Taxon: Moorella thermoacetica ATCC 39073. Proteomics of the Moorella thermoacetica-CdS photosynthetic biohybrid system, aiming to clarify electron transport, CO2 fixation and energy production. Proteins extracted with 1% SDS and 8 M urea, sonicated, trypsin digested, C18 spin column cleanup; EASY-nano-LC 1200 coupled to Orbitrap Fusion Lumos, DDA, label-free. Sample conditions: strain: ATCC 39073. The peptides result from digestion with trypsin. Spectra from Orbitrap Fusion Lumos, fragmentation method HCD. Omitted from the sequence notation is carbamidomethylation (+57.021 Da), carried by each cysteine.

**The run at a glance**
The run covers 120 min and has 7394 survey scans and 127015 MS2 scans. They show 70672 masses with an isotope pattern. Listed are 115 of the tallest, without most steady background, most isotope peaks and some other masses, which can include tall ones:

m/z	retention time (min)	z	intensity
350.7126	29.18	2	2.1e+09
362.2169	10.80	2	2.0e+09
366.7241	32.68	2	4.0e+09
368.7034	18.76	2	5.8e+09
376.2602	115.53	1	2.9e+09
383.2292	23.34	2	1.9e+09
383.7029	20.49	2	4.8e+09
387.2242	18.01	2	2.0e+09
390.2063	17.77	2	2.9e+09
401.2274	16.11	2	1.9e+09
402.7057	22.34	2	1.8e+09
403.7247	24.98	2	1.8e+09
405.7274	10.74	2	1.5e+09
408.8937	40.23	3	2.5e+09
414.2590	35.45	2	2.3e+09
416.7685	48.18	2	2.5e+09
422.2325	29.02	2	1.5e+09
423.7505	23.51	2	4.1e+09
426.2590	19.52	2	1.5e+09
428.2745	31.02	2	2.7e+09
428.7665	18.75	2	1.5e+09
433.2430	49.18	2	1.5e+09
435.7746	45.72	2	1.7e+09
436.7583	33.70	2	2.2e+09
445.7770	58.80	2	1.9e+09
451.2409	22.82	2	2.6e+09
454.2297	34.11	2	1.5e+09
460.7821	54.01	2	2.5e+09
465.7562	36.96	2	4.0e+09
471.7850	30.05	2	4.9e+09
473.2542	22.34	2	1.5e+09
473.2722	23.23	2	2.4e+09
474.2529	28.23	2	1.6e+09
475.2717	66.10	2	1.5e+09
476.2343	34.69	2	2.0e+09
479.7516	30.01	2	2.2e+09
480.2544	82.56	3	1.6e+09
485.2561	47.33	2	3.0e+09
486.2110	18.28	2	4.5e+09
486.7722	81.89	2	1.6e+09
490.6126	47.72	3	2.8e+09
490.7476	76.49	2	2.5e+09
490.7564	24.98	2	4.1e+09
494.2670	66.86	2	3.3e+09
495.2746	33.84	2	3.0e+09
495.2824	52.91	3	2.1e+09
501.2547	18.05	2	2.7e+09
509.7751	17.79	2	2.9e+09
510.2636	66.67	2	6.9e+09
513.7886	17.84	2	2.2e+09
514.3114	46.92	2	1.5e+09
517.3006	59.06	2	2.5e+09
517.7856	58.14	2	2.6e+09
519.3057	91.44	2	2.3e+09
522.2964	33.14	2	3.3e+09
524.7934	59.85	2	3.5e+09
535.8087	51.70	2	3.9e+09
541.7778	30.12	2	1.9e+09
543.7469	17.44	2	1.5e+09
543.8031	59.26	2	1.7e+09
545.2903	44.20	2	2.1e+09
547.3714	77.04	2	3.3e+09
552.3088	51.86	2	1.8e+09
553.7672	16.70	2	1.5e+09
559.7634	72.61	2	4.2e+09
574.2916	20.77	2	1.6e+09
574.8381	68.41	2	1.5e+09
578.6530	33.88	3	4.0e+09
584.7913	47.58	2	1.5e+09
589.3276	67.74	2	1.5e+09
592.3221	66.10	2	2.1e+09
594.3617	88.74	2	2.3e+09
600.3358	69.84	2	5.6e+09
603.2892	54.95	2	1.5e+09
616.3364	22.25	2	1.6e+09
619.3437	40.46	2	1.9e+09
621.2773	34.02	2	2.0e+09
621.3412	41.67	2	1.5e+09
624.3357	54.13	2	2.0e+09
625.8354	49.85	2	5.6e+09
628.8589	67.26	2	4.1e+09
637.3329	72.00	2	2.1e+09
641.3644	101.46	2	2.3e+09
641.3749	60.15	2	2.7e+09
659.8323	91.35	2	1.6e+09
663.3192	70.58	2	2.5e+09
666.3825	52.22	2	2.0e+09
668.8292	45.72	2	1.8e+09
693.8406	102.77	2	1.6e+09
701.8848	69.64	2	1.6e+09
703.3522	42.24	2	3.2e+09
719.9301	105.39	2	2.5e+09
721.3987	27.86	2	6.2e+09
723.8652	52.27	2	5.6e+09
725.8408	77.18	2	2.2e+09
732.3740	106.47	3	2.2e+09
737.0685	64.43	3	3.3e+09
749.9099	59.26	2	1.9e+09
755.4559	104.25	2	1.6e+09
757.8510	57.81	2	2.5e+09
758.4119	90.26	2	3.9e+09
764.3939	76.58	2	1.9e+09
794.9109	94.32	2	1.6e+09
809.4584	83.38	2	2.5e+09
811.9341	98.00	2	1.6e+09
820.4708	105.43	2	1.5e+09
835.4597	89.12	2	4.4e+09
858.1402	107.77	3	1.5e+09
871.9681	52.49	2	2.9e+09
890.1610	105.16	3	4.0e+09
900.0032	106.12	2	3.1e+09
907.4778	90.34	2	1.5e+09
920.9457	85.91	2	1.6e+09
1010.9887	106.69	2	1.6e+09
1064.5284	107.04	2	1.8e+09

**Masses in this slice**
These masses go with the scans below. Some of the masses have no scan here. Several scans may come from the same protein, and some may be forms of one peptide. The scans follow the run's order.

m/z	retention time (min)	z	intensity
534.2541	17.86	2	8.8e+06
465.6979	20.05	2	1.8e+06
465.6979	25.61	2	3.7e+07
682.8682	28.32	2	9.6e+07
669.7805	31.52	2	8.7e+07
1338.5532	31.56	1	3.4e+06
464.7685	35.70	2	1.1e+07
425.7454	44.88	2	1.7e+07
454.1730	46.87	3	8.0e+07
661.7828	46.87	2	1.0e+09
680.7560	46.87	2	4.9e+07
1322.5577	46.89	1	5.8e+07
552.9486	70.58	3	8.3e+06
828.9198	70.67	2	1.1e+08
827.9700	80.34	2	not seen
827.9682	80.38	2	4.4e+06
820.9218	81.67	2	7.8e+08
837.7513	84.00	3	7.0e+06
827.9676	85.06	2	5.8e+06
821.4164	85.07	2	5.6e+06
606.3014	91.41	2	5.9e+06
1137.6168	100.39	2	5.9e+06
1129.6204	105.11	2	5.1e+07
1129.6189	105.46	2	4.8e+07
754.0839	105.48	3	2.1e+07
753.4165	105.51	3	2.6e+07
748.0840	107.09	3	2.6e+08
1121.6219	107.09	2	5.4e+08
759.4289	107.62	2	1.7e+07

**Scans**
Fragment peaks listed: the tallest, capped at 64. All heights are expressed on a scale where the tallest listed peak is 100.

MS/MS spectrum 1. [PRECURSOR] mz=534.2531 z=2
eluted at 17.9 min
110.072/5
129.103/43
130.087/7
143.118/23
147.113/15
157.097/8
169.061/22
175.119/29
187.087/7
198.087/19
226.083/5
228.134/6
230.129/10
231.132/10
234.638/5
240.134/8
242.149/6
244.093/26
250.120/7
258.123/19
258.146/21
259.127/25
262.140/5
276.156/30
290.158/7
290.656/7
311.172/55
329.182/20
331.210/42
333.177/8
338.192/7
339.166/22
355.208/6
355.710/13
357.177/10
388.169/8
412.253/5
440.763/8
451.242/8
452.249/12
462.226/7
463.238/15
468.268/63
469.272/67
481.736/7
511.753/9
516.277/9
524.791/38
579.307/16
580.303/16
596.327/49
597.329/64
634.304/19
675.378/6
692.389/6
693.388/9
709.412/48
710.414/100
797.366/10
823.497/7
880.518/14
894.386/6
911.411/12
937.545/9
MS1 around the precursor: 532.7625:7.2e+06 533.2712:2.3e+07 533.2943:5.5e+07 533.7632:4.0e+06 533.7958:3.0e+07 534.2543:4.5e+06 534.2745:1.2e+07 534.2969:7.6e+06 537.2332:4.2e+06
Top hit: GVNYTAEADK
Conf.: 0.90
Competing matches: none close
Peak assignments: 129.103 is a2, 130.087 is y1-NH3, 147.113 is y1, 157.097 is b2, 262.140 is y2, 333.177 is y3, 634.304 is y6, 797.366 is y7, 894.386 is y8-NH3, 911.411 is y8

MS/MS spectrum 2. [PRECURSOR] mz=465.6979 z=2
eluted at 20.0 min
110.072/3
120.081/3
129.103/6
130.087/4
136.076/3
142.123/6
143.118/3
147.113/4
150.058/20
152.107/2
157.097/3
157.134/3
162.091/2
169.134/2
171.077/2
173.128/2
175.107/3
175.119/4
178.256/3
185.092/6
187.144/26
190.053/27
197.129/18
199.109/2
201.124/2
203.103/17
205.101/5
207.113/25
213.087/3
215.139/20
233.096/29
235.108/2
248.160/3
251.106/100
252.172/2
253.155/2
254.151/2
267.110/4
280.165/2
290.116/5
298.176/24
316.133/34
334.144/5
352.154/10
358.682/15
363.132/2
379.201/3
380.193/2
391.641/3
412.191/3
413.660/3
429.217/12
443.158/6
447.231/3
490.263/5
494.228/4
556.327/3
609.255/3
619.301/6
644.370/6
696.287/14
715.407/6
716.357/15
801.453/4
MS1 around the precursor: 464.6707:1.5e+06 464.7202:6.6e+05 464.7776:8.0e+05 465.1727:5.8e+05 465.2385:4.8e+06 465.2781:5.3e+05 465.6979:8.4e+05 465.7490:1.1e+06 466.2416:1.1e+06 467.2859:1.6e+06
Top hit: SFSDDMTK
Conf.: 0.90
Competing matches: none close
Peak assignments: 120.081 is F immonium, 129.103 is y1-H2O, 130.087 is y1-NH3, 147.113 is y1, 207.113 is a2, 235.108 is b2, 248.160 is y2, 379.201 is y3, 494.228 is y4, 609.255 is y5, 696.287 is y6

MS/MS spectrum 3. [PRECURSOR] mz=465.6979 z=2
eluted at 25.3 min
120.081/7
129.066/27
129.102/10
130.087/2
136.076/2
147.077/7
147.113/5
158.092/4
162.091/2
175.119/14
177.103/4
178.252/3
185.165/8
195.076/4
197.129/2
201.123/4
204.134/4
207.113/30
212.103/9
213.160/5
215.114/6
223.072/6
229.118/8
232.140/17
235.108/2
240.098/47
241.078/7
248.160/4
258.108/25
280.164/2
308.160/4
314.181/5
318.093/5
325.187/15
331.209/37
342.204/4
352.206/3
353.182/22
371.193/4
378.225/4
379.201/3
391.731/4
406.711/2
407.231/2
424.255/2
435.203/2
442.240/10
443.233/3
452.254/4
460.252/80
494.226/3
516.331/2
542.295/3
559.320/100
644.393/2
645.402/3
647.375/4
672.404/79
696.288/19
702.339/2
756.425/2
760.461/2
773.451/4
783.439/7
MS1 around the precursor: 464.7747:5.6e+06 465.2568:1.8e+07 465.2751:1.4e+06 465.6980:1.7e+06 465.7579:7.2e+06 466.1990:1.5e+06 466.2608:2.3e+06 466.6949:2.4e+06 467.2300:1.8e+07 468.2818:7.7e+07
The same precursor as scan 2, but 5 min later. Shared peaks include scan 2's b2, y1, y2, y3, y4 and y6.
Top hit: SFSDDMTK
Conf.: 0.70
Competing matches: something else - 0.30
Peak assignments: 120.081 is F immonium, 129.102 is y1-H2O, 130.087 is y1-NH3, 147.113 is y1, 207.113 is a2, 235.108 is b2, 248.160 is y2, 379.201 is y3, 494.226 is y4, 696.288 is y6

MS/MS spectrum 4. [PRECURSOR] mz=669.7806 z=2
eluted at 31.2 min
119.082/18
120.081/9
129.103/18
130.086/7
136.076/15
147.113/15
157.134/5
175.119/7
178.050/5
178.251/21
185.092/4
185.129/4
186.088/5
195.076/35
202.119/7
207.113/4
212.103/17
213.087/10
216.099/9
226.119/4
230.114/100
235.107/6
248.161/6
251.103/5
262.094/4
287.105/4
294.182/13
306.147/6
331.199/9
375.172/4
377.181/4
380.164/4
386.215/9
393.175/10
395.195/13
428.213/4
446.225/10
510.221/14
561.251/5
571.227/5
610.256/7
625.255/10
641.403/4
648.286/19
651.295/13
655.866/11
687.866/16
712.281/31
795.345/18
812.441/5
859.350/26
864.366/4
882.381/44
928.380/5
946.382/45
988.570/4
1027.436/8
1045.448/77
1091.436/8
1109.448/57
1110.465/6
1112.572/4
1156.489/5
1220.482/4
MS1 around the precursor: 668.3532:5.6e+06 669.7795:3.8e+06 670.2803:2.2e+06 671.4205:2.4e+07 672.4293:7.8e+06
Top hit: TQYSFSDDM(+15.99)TK
Conf.: 0.99
Competing matches: none close
Peak assignments: 120.081 is F immonium, 129.103 is y1-H2O, 130.086 is y1-NH3, 136.076 is Y immonium, 147.113 is y1, 202.119 is a2, 207.113 is int SF-CO, 212.103 is b2-H2O, 213.087 is b2-NH3, 230.114 is b2, 235.107 is int SF, 248.161 is y2, 251.103 is int YS, 331.199 is y3-CH4SO, 375.172 is b3-H2O, 377.181 is y3-H2O, 393.175 is b3, 395.195 is y3, 446.225 is y4-CH4SO, 510.221 is y4, 561.251 is y5-CH4SO, 610.256 is b5-NH3, 625.255 is y5, 648.286 is y6-CH4SO, 712.281 is y6, 859.350 is y7, 882.381 is y8-CH4SO, 928.380 is y8-H2O, 946.382 is y8, 1045.448 is y9-CH4SO, 1091.436 is y9-H2O, 1109.448 is y9, 1220.482 is y10-NH3

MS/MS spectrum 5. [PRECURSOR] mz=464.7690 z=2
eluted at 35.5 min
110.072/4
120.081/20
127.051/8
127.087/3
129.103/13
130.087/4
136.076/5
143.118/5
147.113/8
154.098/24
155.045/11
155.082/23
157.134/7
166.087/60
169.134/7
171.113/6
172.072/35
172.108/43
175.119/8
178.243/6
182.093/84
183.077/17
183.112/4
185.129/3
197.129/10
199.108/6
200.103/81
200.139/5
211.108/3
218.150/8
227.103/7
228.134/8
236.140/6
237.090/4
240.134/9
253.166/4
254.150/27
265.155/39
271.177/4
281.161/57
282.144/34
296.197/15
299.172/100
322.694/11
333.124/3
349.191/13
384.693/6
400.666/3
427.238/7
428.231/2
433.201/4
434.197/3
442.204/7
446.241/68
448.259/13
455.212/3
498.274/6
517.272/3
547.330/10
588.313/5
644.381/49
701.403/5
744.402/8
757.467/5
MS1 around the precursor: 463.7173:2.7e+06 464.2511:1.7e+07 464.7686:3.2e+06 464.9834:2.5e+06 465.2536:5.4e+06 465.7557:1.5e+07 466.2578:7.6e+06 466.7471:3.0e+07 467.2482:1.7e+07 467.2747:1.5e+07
Top hit: GNLPVVMAK
Conf.: 0.99
Competing matches: none close
Peak assignments: 129.103 is y1-H2O, 130.087 is y1-NH3, 147.113 is y1, 155.045 is b2-NH3, 172.072 is b2, 200.139 is y2-H2O, 218.150 is y2, 322.694 is y6++, 349.191 is y3, 448.259 is y4, 547.330 is y5, 644.381 is y6, 757.467 is y7

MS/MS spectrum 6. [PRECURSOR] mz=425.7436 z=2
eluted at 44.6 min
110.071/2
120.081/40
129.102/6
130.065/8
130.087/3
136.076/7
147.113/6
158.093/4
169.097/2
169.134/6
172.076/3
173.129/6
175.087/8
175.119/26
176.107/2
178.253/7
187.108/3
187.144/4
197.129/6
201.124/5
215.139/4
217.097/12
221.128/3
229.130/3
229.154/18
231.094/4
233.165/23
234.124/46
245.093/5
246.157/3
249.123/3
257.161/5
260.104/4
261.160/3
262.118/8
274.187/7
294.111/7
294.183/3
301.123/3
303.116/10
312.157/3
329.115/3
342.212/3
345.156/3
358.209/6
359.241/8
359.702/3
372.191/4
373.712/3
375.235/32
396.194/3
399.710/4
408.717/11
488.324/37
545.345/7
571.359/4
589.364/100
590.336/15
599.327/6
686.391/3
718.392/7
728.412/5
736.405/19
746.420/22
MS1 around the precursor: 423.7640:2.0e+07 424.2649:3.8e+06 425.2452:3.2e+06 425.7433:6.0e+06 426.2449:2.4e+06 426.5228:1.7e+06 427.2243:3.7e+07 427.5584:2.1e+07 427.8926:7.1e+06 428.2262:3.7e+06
Top hit: NFTITVR
Conf.: 0.99
Competing matches: none close
Peak assignments: 120.081 is F immonium, 158.093 is y1-NH3, 173.129 is int TV-CO, 175.119 is y1, 187.144 is int TI-CO, 197.129 is int TI-H2O, 201.124 is int TV, 215.139 is int TI, 221.128 is int FT-CO, 234.124 is a2, 245.093 is b2-NH3, 249.123 is int FT, 257.161 is y2-NH3, 262.118 is b2, 274.187 is y2, 345.156 is b3-H2O, 358.209 is y3-NH3, 375.235 is y3, 488.324 is y4, 571.359 is y5-H2O, 589.364 is y5

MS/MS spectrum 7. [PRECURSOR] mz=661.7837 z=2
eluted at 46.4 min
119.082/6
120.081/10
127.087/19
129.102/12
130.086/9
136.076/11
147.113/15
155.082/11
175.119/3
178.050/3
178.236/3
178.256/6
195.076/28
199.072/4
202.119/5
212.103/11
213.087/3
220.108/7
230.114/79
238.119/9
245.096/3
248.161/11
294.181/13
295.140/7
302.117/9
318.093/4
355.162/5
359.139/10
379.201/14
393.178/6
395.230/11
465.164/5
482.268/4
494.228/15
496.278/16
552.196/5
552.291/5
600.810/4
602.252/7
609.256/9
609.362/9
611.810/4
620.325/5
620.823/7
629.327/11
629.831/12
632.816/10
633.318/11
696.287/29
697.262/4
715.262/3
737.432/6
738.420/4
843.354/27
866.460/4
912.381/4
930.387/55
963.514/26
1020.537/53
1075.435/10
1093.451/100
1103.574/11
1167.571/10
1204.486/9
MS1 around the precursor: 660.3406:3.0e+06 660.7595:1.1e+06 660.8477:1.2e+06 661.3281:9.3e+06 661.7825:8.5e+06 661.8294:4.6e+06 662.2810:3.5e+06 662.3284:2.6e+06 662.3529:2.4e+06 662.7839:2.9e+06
Against scan 4, the neutral mass is about 15.99 Da lighter. The peaks in common include scan 4's b2, b3, y1 and y2. Shifted by that mass: that scan's y3 to 379.201, y4 to 494.228, y5 to 609.256, y6 to 696.287, y7 to 843.354.
Top hit: TQYSFSDDMTK
Conf.: 0.99
Competing matches: none close
Peak assignments: 120.081 is F immonium, 129.102 is y1-H2O, 130.086 is y1-NH3, 136.076 is Y immonium, 147.113 is y1, 202.119 is a2, 212.103 is b2-H2O, 213.087 is b2-NH3, 230.114 is b2, 248.161 is y2, 318.093 is int SDD, 379.201 is y3, 393.178 is b3, 465.164 is int FSDD, 494.228 is y4, 602.252 is y10-H2O++, 609.256 is y5, 696.287 is y6, 843.354 is y7, 912.381 is y8-H2O, 930.387 is y8, 1075.435 is y9-H2O, 1093.451 is y9, 1204.486 is y10-NH3
Probable second peptide in the scan: GPM(+15.99)GPEQLTTFK/2 at m/z 661.33, with 155.082 is b2, 294.181 is y2, 302.117 is b3, 359.139 is b4, 395.230 is y3, 496.278 is y4, 609.362 is y5, 866.460 is y7, 963.514 is y8, 1020.537 is y9, 1167.571 is y10

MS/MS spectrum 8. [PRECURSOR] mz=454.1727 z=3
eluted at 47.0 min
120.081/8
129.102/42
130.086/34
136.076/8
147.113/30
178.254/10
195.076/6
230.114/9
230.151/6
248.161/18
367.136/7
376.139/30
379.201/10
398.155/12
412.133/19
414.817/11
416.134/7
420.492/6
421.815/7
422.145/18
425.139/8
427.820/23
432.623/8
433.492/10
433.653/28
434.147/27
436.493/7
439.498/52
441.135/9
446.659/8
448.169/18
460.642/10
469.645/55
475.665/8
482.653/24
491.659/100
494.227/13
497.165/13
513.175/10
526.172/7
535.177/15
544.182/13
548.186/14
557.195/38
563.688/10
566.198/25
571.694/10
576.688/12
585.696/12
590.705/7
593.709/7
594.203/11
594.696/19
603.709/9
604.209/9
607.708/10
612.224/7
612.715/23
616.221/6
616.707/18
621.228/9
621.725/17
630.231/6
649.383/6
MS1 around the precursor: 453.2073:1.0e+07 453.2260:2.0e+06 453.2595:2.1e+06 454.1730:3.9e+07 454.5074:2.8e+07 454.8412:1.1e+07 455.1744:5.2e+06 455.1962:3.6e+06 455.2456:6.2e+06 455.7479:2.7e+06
Against scan 7, the neutral mass is about 37.94 Da heavier. The peaks in common include that scan's b2, y1, y2, y3 and y4.
Top hit: TQYSFSDDMTK plus a calcium ion in place of two protons (+37.947 Da), site not determined
Conf.: 0.90
Competing matches: none close
Peak assignments: 120.081 is F immonium, 129.102 is y1-H2O, 130.086 is y1-NH3, 136.076 is Y immonium, 147.113 is y1, 230.114 is b2, 230.151 is y2-H2O, 248.161 is y2, 379.201 is y3, 420.492 is y10+++, 448.169 is parent-H2O+++, 475.665 is y8-H2O++, 494.227 is y4, 557.195 is y9-H2O++, 566.198 is y9++, 621.228 is y10-H2O++, 621.725 is y10-NH3++, 630.231 is y10++

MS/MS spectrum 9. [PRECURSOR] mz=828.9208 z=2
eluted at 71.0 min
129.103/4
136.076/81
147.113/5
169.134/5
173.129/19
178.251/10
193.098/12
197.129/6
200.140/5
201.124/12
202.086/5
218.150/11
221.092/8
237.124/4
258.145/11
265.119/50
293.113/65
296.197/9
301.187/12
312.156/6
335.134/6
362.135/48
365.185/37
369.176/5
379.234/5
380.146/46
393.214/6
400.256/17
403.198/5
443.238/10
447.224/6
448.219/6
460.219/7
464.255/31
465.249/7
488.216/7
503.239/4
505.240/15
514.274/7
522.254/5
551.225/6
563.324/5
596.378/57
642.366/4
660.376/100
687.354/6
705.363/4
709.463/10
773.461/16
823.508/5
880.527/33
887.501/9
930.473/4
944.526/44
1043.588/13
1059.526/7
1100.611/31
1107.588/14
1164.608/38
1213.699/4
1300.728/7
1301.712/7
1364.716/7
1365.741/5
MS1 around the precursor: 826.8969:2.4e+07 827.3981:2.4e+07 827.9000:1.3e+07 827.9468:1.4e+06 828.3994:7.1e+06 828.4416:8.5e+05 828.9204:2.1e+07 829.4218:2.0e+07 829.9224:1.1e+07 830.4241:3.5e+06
Top hit: YESLGYGNLPVVM(+15.99)AK
Conf.: 0.99
Competing matches: none close
Peak assignments: 129.103 is y1-H2O, 136.076 is Y immonium, 147.113 is y1, 169.134 is int PV-CO, 193.098 is int GY-CO, 197.129 is int PV, 200.140 is y2-H2O, 201.124 is y2-NH3, 218.150 is y2, 221.092 is int GY, 258.145 is int SLG, 265.119 is a2, 293.113 is b2, 296.197 is int PVV, 301.187 is y3-CH4SO, 335.134 is int YGN, 362.135 is b3-H2O, 365.185 is y3, 380.146 is b3, 400.256 is y4-CH4SO, 447.224 is y4-NH3, 448.219 is int YGNL, 464.255 is y4, 514.274 is int PVVM(+15.99)A, 563.324 is y5, 596.378 is y6-CH4SO, 660.376 is y6, 709.463 is y7-CH4SO, 773.461 is y7, 823.508 is y8-CH4SO, 880.527 is y9-CH4SO, 887.501 is y8, 944.526 is y9, 1043.588 is y10-CH4SO, 1100.611 is y11-CH4SO, 1107.588 is y10, 1164.608 is y11, 1213.699 is y12-CH4SO, 1300.728 is y13-CH4SO, 1364.716 is y13

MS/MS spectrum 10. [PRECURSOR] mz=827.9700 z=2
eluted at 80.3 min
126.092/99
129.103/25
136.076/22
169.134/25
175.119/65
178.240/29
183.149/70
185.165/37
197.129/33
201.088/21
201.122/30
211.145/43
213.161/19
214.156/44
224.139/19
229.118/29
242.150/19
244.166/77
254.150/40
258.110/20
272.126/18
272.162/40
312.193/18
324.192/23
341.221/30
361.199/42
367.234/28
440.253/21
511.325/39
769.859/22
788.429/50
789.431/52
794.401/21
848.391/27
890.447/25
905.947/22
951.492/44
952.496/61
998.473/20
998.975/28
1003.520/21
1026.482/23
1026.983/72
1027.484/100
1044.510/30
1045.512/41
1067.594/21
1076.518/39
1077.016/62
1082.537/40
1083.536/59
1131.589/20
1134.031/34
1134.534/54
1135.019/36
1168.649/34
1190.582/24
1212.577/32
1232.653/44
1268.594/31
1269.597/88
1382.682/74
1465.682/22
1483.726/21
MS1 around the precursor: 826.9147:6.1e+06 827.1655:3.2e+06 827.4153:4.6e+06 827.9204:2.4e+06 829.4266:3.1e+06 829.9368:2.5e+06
Top hit: IVPITGAIM(+15.99)TMPGLPK
Conf.: 0.55
Competing matches: IVPITGAIMTM(+15.99)PGLPK - 0.35
Localization is not certain.
Peak assignments (first sequence): 129.103 is y1-H2O, 185.165 is a2, 213.161 is b2, 244.166 is y2, 511.325 is y5, 890.447 is y8, 1003.520 is y9, 1067.594 is y11-CH4SO, 1131.589 is y11, 1232.653 is y12

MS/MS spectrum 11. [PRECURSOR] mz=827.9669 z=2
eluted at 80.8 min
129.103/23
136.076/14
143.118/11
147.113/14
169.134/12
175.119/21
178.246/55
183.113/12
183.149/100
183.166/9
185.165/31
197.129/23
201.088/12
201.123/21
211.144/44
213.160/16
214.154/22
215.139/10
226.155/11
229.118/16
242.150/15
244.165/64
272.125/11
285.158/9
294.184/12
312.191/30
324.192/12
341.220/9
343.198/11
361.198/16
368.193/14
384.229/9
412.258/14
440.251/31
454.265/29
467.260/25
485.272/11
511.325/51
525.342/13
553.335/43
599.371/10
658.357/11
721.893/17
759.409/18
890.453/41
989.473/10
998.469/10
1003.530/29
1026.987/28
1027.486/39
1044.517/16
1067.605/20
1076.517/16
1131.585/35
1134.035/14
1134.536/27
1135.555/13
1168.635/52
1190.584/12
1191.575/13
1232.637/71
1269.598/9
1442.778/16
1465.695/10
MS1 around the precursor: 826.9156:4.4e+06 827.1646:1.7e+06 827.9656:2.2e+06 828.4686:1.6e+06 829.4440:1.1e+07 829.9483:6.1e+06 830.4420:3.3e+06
Top hit: IVPITGAIMTM(+15.99)PGLPK
Conf.: 0.99
Competing matches: none close
Peak assignments: 129.103 is y1-H2O, 147.113 is y1, 185.165 is a2, 213.160 is b2, 226.155 is y2-H2O, 242.150 is int GAI, 244.165 is y2, 294.184 is int PIT-H2O, 312.191 is int PIT, 343.198 is int ITGA, 440.251 is int PITGA, 511.325 is y5, 553.335 is int PITGAI, 658.357 is y6, 721.893 is y14++, 759.409 is y7, 890.453 is y8, 1003.530 is y9, 1131.585 is y11, 1168.635 is y12-CH4SO, 1232.637 is y12, 1442.778 is y14

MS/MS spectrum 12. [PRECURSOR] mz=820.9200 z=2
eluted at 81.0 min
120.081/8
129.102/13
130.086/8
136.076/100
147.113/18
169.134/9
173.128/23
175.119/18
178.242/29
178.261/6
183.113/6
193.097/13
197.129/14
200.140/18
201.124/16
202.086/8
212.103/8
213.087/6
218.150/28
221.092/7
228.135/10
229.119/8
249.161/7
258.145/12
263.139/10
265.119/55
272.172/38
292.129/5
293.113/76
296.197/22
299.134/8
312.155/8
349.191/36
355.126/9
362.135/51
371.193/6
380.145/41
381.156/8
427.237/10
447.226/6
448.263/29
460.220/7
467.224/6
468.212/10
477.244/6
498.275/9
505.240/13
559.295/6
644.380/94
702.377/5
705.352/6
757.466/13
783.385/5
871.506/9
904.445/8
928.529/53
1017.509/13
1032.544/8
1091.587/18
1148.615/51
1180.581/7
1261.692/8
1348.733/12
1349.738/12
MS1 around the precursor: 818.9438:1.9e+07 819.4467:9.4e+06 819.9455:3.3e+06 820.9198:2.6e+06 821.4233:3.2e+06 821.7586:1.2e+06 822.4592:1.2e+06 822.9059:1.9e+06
Compared with scan 9, the neutral mass is about 16.00 Da lighter. Recurring here: that scan's b2, b3, y1 and y2. Shifted by that mass: scan 9's y3 to 349.191, y4 to 448.263, y6 to 644.380, y7 to 757.466, y8 to 871.506.
Top hit: YESLGYGNLPVVMAK
Conf.: 0.99
Competing matches: none close
Peak assignments: 129.102 is y1-H2O, 130.086 is y1-NH3, 136.076 is Y immonium, 147.113 is y1, 169.134 is int PV-CO, 193.097 is int GY-CO, 197.129 is int PV, 200.140 is y2-H2O, 201.124 is y2-NH3, 218.150 is y2, 221.092 is int GY, 228.135 is int NL, 258.145 is int SLG, 265.119 is a2, 293.113 is b2, 296.197 is int PVV, 349.191 is y3, 362.135 is b3-H2O, 380.145 is b3, 427.237 is int PVVM, 448.263 is y4, 498.275 is int PVVMA, 644.380 is y6, 757.466 is y7, 871.506 is y8, 928.529 is y9, 1091.587 is y10, 1148.615 is y11, 1261.692 is y12, 1348.733 is y13, 1349.738 is y13 13C

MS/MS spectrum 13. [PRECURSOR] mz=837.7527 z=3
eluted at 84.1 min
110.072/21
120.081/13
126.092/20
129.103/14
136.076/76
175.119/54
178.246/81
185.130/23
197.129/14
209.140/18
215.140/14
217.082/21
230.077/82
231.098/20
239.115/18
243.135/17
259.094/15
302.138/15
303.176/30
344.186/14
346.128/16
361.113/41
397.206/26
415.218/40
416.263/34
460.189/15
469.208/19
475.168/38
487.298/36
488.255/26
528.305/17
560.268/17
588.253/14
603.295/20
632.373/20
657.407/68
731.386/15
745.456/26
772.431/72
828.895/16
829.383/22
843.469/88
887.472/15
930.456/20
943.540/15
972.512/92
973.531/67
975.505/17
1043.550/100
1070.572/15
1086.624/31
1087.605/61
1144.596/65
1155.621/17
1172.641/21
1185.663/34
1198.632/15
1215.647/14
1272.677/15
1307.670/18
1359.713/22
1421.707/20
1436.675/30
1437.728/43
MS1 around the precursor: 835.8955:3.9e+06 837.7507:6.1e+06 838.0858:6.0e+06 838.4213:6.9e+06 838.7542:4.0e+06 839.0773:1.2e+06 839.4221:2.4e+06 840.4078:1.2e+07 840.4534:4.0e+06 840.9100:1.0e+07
Top hit: IATEIYGADGVNYTAEADK(+42.01)AIQR
Conf.: 0.90
Competing matches: none close
Peak assignments: 126.092 is K(ac)-NH3 immonium, 136.076 is Y immonium, 175.119 is y1, 185.130 is b2, 215.140 is int EI-CO, 231.098 is int TE, 243.135 is int EI, 302.138 is int ATE, 303.176 is y2, 397.206 is b4-H2O, 415.218 is b4, 416.263 is y3, 487.298 is y4, 528.305 is b5, 657.407 is y5, 772.431 is y6, 843.469 is y7, 972.512 is y8, 1043.550 is y9, 1144.596 is y10, 1307.670 is y11, 1421.707 is y12

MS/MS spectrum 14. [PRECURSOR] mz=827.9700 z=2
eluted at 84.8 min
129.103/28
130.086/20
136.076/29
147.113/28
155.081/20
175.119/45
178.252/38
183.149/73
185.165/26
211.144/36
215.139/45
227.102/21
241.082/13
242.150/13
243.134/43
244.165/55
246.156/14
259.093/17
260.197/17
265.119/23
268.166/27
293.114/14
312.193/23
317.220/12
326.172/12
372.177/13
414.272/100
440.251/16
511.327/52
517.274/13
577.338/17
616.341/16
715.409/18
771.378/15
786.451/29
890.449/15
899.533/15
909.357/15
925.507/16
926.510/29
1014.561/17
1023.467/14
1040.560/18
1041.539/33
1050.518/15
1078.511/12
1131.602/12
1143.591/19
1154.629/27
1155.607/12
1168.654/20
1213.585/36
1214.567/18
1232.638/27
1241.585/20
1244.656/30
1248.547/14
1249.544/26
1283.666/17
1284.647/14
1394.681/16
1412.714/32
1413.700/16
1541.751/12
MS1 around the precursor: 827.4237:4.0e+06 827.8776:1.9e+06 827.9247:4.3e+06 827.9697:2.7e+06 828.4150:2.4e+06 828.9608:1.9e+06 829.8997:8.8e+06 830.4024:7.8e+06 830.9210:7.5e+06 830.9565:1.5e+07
Same precursor as scan 11, but 4 min later. A modification may sit on another residue here, which would move the fragments between the two sites. Shared peaks include that scan's y1, y2, y5, y8, y11 and y12.
Top hit: IVPITGAIM(+15.99)TMPGLPK
Conf.: 0.55
Competing matches: IVPITGAIMTM(+15.99)PGLPK - 0.30; something else - 0.15
Localization is not certain.
Peak assignments (first sequence): 129.103 is y1-H2O, 130.086 is y1-NH3, 147.113 is y1, 185.165 is a2, 242.150 is int GAI, 244.165 is y2, 268.166 is int PGL, 312.193 is int PIT, 414.272 is y4, 440.251 is int PITGA, 511.327 is y5, 890.449 is y8, 1131.602 is y11, 1232.638 is y12

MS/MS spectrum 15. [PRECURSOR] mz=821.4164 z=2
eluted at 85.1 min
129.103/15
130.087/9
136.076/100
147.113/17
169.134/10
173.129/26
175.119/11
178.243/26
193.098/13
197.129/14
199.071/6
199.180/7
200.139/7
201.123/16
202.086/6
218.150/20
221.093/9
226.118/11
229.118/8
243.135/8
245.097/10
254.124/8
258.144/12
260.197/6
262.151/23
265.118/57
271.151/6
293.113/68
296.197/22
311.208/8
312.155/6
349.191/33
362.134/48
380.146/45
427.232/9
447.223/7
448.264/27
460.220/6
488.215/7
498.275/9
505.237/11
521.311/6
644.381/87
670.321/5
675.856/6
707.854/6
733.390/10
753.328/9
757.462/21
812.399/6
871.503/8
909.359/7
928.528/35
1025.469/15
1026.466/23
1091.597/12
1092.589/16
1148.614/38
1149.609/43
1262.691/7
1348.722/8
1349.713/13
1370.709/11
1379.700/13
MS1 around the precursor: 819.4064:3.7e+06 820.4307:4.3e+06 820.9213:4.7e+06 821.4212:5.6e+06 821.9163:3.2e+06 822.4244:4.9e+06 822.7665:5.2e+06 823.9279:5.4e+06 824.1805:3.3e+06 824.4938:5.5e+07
Top hit: unknown

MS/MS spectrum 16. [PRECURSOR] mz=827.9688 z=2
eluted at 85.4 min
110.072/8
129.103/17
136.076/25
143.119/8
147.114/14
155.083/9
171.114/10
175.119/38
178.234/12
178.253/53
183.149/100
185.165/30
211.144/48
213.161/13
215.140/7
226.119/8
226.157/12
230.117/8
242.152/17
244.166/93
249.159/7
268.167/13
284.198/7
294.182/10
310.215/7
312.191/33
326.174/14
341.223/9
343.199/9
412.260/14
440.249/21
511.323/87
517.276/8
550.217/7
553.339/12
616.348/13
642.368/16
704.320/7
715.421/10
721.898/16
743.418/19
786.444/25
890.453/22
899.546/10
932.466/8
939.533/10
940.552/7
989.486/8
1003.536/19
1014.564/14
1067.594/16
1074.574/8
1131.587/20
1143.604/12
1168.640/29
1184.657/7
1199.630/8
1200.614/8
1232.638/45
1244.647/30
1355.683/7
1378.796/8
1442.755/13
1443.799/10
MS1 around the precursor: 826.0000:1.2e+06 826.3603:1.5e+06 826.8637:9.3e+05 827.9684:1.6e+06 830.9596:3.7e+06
Same precursor as scan 11, but 5 min later. A modification may sit on another residue here, which would move the fragments between the two sites. The peaks in common include that scan's y2, y5, y8, y9, y11, y12, y14 and y14++.
Top hit: IVPITGAIM(+15.99)TMPGLPK
Conf.: 0.99
Competing matches: none close
Peak assignments: 129.103 is y1-H2O, 147.114 is y1, 185.165 is a2, 213.161 is b2, 226.157 is y2-H2O, 230.117 is int TGA, 242.152 is int GAI, 244.166 is y2, 268.167 is int PGL, 294.182 is int PIT-H2O, 310.215 is b3, 312.191 is int PIT, 343.199 is int ITGA, 440.249 is int PITGA, 511.323 is y5, 553.339 is int PITGAI, 642.368 is y6, 721.898 is y14++, 743.418 is y7, 890.453 is y8, 939.533 is y9-CH4SO, 1003.536 is y9, 1067.594 is y11-CH4SO, 1074.574 is y10, 1131.587 is y11, 1168.640 is y12-CH4SO, 1232.638 is y12, 1442.755 is y14

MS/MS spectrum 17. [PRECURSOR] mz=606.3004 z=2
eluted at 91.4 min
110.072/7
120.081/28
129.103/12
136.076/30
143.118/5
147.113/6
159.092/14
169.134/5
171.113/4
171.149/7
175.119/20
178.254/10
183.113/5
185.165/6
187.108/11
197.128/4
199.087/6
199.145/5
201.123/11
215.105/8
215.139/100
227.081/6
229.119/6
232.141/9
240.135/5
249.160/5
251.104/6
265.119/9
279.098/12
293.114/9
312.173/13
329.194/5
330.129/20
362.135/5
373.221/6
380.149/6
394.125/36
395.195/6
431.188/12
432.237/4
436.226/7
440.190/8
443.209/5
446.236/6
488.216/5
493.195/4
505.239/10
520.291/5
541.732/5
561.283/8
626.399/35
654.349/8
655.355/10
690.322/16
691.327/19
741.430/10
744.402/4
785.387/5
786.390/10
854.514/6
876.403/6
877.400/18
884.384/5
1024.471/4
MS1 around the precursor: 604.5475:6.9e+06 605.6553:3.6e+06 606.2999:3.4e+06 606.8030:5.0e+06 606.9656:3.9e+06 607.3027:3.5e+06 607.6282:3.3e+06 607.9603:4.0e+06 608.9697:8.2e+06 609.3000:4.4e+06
Against scan 12, this peptide measures about 429.24 Da lighter. The peaks in common include scan 12's b2 and b3. Shifted by that mass: scan 12's y6 to 215.139 (y2 here).
Top hit: YESLGYGNLPV
Conf.: 0.65
Competing matches: something else - 0.35
Peak assignments: 136.076 is Y immonium, 197.128 is y2-H2O, 215.139 is y2, 265.119 is a2, 293.114 is b2, 362.135 is b3-H2O, 380.149 is b3, 884.384 is b8

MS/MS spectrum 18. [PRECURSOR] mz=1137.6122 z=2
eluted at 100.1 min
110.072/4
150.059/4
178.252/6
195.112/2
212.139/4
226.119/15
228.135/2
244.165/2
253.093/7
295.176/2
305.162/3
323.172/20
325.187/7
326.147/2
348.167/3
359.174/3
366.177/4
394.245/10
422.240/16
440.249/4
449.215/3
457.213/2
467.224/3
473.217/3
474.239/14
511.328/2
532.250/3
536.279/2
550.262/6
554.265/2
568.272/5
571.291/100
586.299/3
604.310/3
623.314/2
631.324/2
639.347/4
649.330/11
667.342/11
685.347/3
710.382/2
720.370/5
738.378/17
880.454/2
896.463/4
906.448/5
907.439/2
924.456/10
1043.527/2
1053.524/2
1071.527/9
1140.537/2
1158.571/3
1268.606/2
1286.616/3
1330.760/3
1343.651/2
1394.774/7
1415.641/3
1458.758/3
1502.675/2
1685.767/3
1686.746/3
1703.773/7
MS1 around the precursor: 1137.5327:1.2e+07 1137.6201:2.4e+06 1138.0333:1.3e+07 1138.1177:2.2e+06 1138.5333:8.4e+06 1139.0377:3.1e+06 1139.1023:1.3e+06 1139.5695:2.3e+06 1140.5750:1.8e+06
Top hit: LSAGAGFIVPITGAIM(+15.99)TM(+15.99)PGLPK
Conf.: 0.60
Competing matches: something else - 0.40
Peak assignments: 244.165 is y2, 511.328 is y5, 586.299 is b7-H2O, 604.310 is b7, 906.448 is y8, 1394.774 is y14-CH4SO, 1458.758 is y14

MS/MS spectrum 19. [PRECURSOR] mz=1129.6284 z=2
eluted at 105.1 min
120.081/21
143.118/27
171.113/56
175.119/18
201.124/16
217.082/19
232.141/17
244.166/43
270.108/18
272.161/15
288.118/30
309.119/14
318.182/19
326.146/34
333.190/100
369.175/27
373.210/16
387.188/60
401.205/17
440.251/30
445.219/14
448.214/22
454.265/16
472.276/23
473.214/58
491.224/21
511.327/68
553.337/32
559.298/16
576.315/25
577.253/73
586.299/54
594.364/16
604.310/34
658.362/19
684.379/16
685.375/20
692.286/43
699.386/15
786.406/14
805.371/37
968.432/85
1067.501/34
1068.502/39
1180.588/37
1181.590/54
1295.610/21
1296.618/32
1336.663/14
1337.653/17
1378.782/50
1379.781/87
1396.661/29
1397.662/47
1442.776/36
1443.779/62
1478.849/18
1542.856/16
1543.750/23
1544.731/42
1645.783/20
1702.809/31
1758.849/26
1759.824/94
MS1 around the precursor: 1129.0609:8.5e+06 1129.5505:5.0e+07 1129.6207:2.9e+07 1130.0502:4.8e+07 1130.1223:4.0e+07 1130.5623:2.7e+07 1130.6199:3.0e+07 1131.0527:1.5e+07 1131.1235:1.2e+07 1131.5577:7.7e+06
Relative to scan 16, this peptide measures about 603.32 Da heavier. Shared peaks include scan 16's y2, y5 and y14.
Top hit: LSAGAGFIVPITGAIMTM(+15.99)PGLPK
Conf.: 0.80
Competing matches: LSAGAGFIVPITGAIM(+15.99)TMPGLPK - 0.10
Localization is not certain.
Peak assignments (first sequence): 120.081 is F immonium, 201.124 is b2, 244.166 is y2, 272.161 is b3, 511.327 is y5, 576.315 is a7, 586.299 is b7-H2O, 594.364 is y6-CH4SO, 604.310 is b7, 658.362 is y6, 699.386 is b8-H2O, 1378.782 is y14-CH4SO, 1442.776 is y14, 1443.779 is y14 13C
Probable second peptide in the scan: VATDIGGTFTDLVYLDEDTGR/2 at m/z 1129.55, with 171.113 is b2, 175.119 is y1, 232.141 is y2, 333.190 is y3, 387.188 is b4, 448.214 is y4, 692.286 is y6, 805.371 is y7, 968.432 is y8, 1067.501 is y9, 1180.588 is y10, 1295.610 is y11, 1396.661 is y12

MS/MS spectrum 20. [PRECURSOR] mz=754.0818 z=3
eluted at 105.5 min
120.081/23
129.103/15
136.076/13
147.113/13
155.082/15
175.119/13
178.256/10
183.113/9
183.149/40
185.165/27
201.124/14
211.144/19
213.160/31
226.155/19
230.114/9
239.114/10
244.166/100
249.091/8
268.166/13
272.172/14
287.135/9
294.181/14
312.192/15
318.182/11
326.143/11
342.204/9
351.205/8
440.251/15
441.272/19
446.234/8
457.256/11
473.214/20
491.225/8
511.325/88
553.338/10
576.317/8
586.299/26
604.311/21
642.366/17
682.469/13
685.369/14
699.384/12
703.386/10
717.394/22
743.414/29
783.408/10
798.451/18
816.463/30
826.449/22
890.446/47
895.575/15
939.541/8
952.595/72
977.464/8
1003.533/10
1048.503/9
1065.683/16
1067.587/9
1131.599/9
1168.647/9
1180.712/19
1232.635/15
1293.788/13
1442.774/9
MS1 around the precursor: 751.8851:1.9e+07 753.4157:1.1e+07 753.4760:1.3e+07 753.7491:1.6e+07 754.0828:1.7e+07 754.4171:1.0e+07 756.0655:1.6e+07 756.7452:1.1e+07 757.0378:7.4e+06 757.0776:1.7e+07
Top hit: LSAGAGFIVPITGAIM(+15.99)TMPGLPK at M+2
Conf.: 0.99
Competing matches: none close
Peak assignments: 120.081 is F immonium, 129.103 is y1-H2O, 147.113 is y1, 155.082 is int PG, 183.113 is b2-H2O, 183.149 is int PI-CO, 185.165 is int IV-CO, 201.124 is b2, 211.144 is int PI, 213.160 is int IV, 226.155 is y2-H2O, 230.114 is int TGA, 244.166 is y2, 249.091 is int M(+15.99)T, 268.166 is int PGL, 287.135 is int SAGA, 294.181 is int PIT-H2O, 312.192 is int PIT, 318.182 is int GFI, 440.251 is int PITGA, 511.325 is y5, 553.338 is int PITGAI, 576.317 is a7, 586.299 is b7-H2O, 604.311 is b7, 642.366 is y6, 699.384 is b8-H2O, 717.394 is b8, 743.414 is y7, 798.451 is b9-H2O, 816.463 is b9, 826.449 is y8-CH4SO, 890.446 is y8, 939.541 is y9-CH4SO, 1003.533 is y9, 1067.587 is y11-CH4SO, 1131.599 is y11, 1168.647 is y12-CH4SO, 1232.635 is y12, 1442.774 is y14

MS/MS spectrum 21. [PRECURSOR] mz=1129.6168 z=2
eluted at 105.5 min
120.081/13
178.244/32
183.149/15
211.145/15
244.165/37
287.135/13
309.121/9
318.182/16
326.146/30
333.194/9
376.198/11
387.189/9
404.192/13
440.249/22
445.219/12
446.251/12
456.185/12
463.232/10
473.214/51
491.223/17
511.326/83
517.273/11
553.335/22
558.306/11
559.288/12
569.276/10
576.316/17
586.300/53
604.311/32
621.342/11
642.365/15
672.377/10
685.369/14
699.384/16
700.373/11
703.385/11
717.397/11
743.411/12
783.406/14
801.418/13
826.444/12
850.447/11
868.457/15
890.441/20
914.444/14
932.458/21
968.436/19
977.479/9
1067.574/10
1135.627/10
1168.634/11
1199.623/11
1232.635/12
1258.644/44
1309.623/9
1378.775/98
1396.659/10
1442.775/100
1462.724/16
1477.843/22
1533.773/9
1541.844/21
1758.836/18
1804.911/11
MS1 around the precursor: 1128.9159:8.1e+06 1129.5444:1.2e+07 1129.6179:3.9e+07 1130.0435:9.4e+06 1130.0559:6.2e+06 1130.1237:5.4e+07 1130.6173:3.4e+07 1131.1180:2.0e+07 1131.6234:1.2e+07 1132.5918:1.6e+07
Compared with scan 16, this peptide measures about 603.30 Da heavier. The peaks in common include scan 16's y2, y5, y6, y7, y8, y12 and y14.
Top hit: LSAGAGFIVPITGAIM(+15.99)TMPGLPK
Conf.: 0.90
Competing matches: none close
Peak assignments: 120.081 is F immonium, 244.165 is y2, 287.135 is int SAGA, 318.182 is int GFI, 440.249 is int PITGA, 511.326 is y5, 553.335 is int PITGAI, 576.316 is a7, 586.300 is b7-H2O, 604.311 is b7, 642.365 is y6, 699.384 is b8-H2O, 717.397 is b8, 743.411 is y7, 826.444 is y8-CH4SO, 890.441 is y8, 1168.634 is y12-CH4SO, 1232.635 is y12, 1378.775 is y14-CH4SO, 1442.775 is y14, 1477.843 is y15-CH4SO, 1541.844 is y15

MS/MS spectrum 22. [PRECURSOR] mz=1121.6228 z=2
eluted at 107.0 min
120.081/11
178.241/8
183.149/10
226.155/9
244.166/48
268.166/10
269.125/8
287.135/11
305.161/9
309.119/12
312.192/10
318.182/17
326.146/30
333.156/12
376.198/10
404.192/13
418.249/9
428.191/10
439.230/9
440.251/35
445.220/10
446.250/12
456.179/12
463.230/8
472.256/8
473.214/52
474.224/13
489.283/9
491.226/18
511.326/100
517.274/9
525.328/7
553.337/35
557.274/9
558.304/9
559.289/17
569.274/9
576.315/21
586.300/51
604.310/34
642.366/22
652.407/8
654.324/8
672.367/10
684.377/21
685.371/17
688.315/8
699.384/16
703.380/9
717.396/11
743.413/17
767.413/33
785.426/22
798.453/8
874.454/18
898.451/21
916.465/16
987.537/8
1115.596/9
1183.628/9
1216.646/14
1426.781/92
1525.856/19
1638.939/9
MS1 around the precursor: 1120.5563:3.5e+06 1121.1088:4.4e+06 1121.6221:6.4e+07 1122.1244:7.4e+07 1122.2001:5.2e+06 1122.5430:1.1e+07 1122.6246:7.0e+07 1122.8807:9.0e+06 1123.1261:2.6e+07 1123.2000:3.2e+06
Against scan 21, the neutral mass is about 15.99 Da lighter. Shared peaks include scan 21's b7, b8, y2, y5, y6 and y7. Shifted by that mass: scan 21's y8 to 874.454, y12 to 1216.646, y14 to 1426.781, y15 to 1525.856.
Top hit: LSAGAGFIVPITGAIMTMPGLPK
Conf.: 0.99
Competing matches: none close
Peak assignments: 120.081 is F immonium, 226.155 is y2-H2O, 244.166 is y2, 268.166 is int PGL, 287.135 is int SAGA, 312.192 is int PIT, 318.182 is int GFI, 333.156 is int GAGF, 439.230 is b6-H2O, 440.251 is int PITGA, 511.326 is y5, 553.337 is int PITGAI, 558.304 is y11++, 576.315 is a7, 586.300 is b7-H2O, 604.310 is b7, 642.366 is y6, 699.384 is b8-H2O, 717.396 is b8, 743.413 is y7, 798.453 is b9-H2O, 874.454 is y8, 987.537 is y9, 1115.596 is y11, 1216.646 is y12, 1426.781 is y14, 1525.856 is y15, 1638.939 is y16

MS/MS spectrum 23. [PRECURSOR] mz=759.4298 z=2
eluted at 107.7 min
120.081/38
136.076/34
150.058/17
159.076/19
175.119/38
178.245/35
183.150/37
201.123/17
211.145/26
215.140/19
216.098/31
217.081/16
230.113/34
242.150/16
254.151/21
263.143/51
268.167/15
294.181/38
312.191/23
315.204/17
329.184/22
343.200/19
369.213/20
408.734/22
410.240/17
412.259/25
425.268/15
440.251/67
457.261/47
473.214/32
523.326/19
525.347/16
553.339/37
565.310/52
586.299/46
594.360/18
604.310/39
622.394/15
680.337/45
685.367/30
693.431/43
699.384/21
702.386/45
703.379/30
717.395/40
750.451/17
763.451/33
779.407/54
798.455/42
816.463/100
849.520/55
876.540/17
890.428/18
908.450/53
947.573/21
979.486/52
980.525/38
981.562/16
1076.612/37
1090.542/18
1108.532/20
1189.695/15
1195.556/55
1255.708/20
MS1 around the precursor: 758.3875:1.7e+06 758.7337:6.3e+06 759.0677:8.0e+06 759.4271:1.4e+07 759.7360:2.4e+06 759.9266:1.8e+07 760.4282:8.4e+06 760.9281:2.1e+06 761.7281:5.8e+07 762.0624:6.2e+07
Compared with scan 22, this peptide measures about 724.39 Da lighter. Recurring here: scan 22's b7 and b8. Shifted by that mass: that scan's y9 to 263.143 (y2 here), y14 to 702.386 (y7 here).
Top hit: LSAGAGFIVPITGAIM
Conf.: 0.90
Competing matches: none close
Peak assignments: 120.081 is F immonium, 150.058 is y1, 201.123 is b2, 216.098 is int SAG, 230.113 is int TGA, 242.150 is int GAI, 254.151 is b3-H2O, 263.143 is y2, 294.181 is int PIT-H2O, 312.191 is int PIT, 329.184 is b4, 343.200 is int ITGA, 369.213 is int PITG, 440.251 is int PITGA, 553.339 is int PITGAI, 586.299 is b7-H2O, 604.310 is b7, 699.384 is b8-H2O, 702.386 is y7, 717.395 is b8, 798.455 is b9-H2O, 816.463 is b9, 1255.708 is b14

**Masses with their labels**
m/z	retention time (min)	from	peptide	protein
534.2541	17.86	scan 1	GVNYTAEADK	fhs
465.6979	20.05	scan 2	SFSDDMTK	fhs
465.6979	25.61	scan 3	SFSDDMTK (uncertain)	fhs, if the peptide is right
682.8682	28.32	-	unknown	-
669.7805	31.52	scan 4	TQYSFSDDM(+15.99)TK	fhs
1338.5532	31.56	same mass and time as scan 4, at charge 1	TQYSFSDDM(+15.99)TK	fhs
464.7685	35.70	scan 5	GNLPVVMAK	fhs
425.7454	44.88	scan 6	NFTITVR	fhs
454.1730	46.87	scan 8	TQYSFSDDMTK with a calcium ion in place of two protons (+37.947 Da); the site is not settled	fhs
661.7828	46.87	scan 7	TQYSFSDDMTK	fhs
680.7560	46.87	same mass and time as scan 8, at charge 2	TQYSFSDDMTK, carrying a calcium ion in place of two protons (+37.947 Da) at an undetermined site	fhs
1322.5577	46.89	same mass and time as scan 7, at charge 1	TQYSFSDDMTK	fhs
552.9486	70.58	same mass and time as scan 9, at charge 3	YESLGYGNLPVVM(+15.99)AK	fhs
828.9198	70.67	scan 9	YESLGYGNLPVVM(+15.99)AK	fhs
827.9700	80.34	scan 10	IVPITGAIM(+15.99)TMPGLPK (site uncertain)	fhs
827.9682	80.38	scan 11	IVPITGAIMTM(+15.99)PGLPK	fhs
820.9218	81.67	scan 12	YESLGYGNLPVVMAK	fhs
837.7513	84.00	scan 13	IATEIYGADGVNYTAEADK(+42.01)AIQR	fhs
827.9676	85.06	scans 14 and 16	IVPITGAIM(+15.99)TMPGLPK	fhs
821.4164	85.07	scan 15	unknown	-
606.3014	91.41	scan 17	YESLGYGNLPV (uncertain)	fhs, if the peptide is right
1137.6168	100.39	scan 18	LSAGAGFIVPITGAIM(+15.99)TM(+15.99)PGLPK (uncertain)	fhs, if the peptide is right
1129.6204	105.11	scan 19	LSAGAGFIVPITGAIMTM(+15.99)PGLPK (site uncertain)	fhs
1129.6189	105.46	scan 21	LSAGAGFIVPITGAIM(+15.99)TMPGLPK	fhs
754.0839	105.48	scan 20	LSAGAGFIVPITGAIM(+15.99)TMPGLPK at M+2	fhs
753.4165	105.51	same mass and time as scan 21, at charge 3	LSAGAGFIVPITGAIM(+15.99)TMPGLPK	fhs
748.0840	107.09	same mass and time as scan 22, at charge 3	LSAGAGFIVPITGAIMTMPGLPK	fhs
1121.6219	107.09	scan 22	LSAGAGFIVPITGAIMTMPGLPK	fhs
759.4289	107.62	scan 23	LSAGAGFIVPITGAIM	fhs

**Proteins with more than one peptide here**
- Scans 1, 2, 4, 5, 6, 7, 8, 9, 10, 11, 12, 13, 14, 16, 19, 20, 21, 22 and 23: 10 peptides of Formate--tetrahydrofolate ligase (fhs, Q2RM91). These scans cover residues 454-502, 508-514 and 518-540 of its 559 residues. Scans 3, 17 and 18 may belong here too.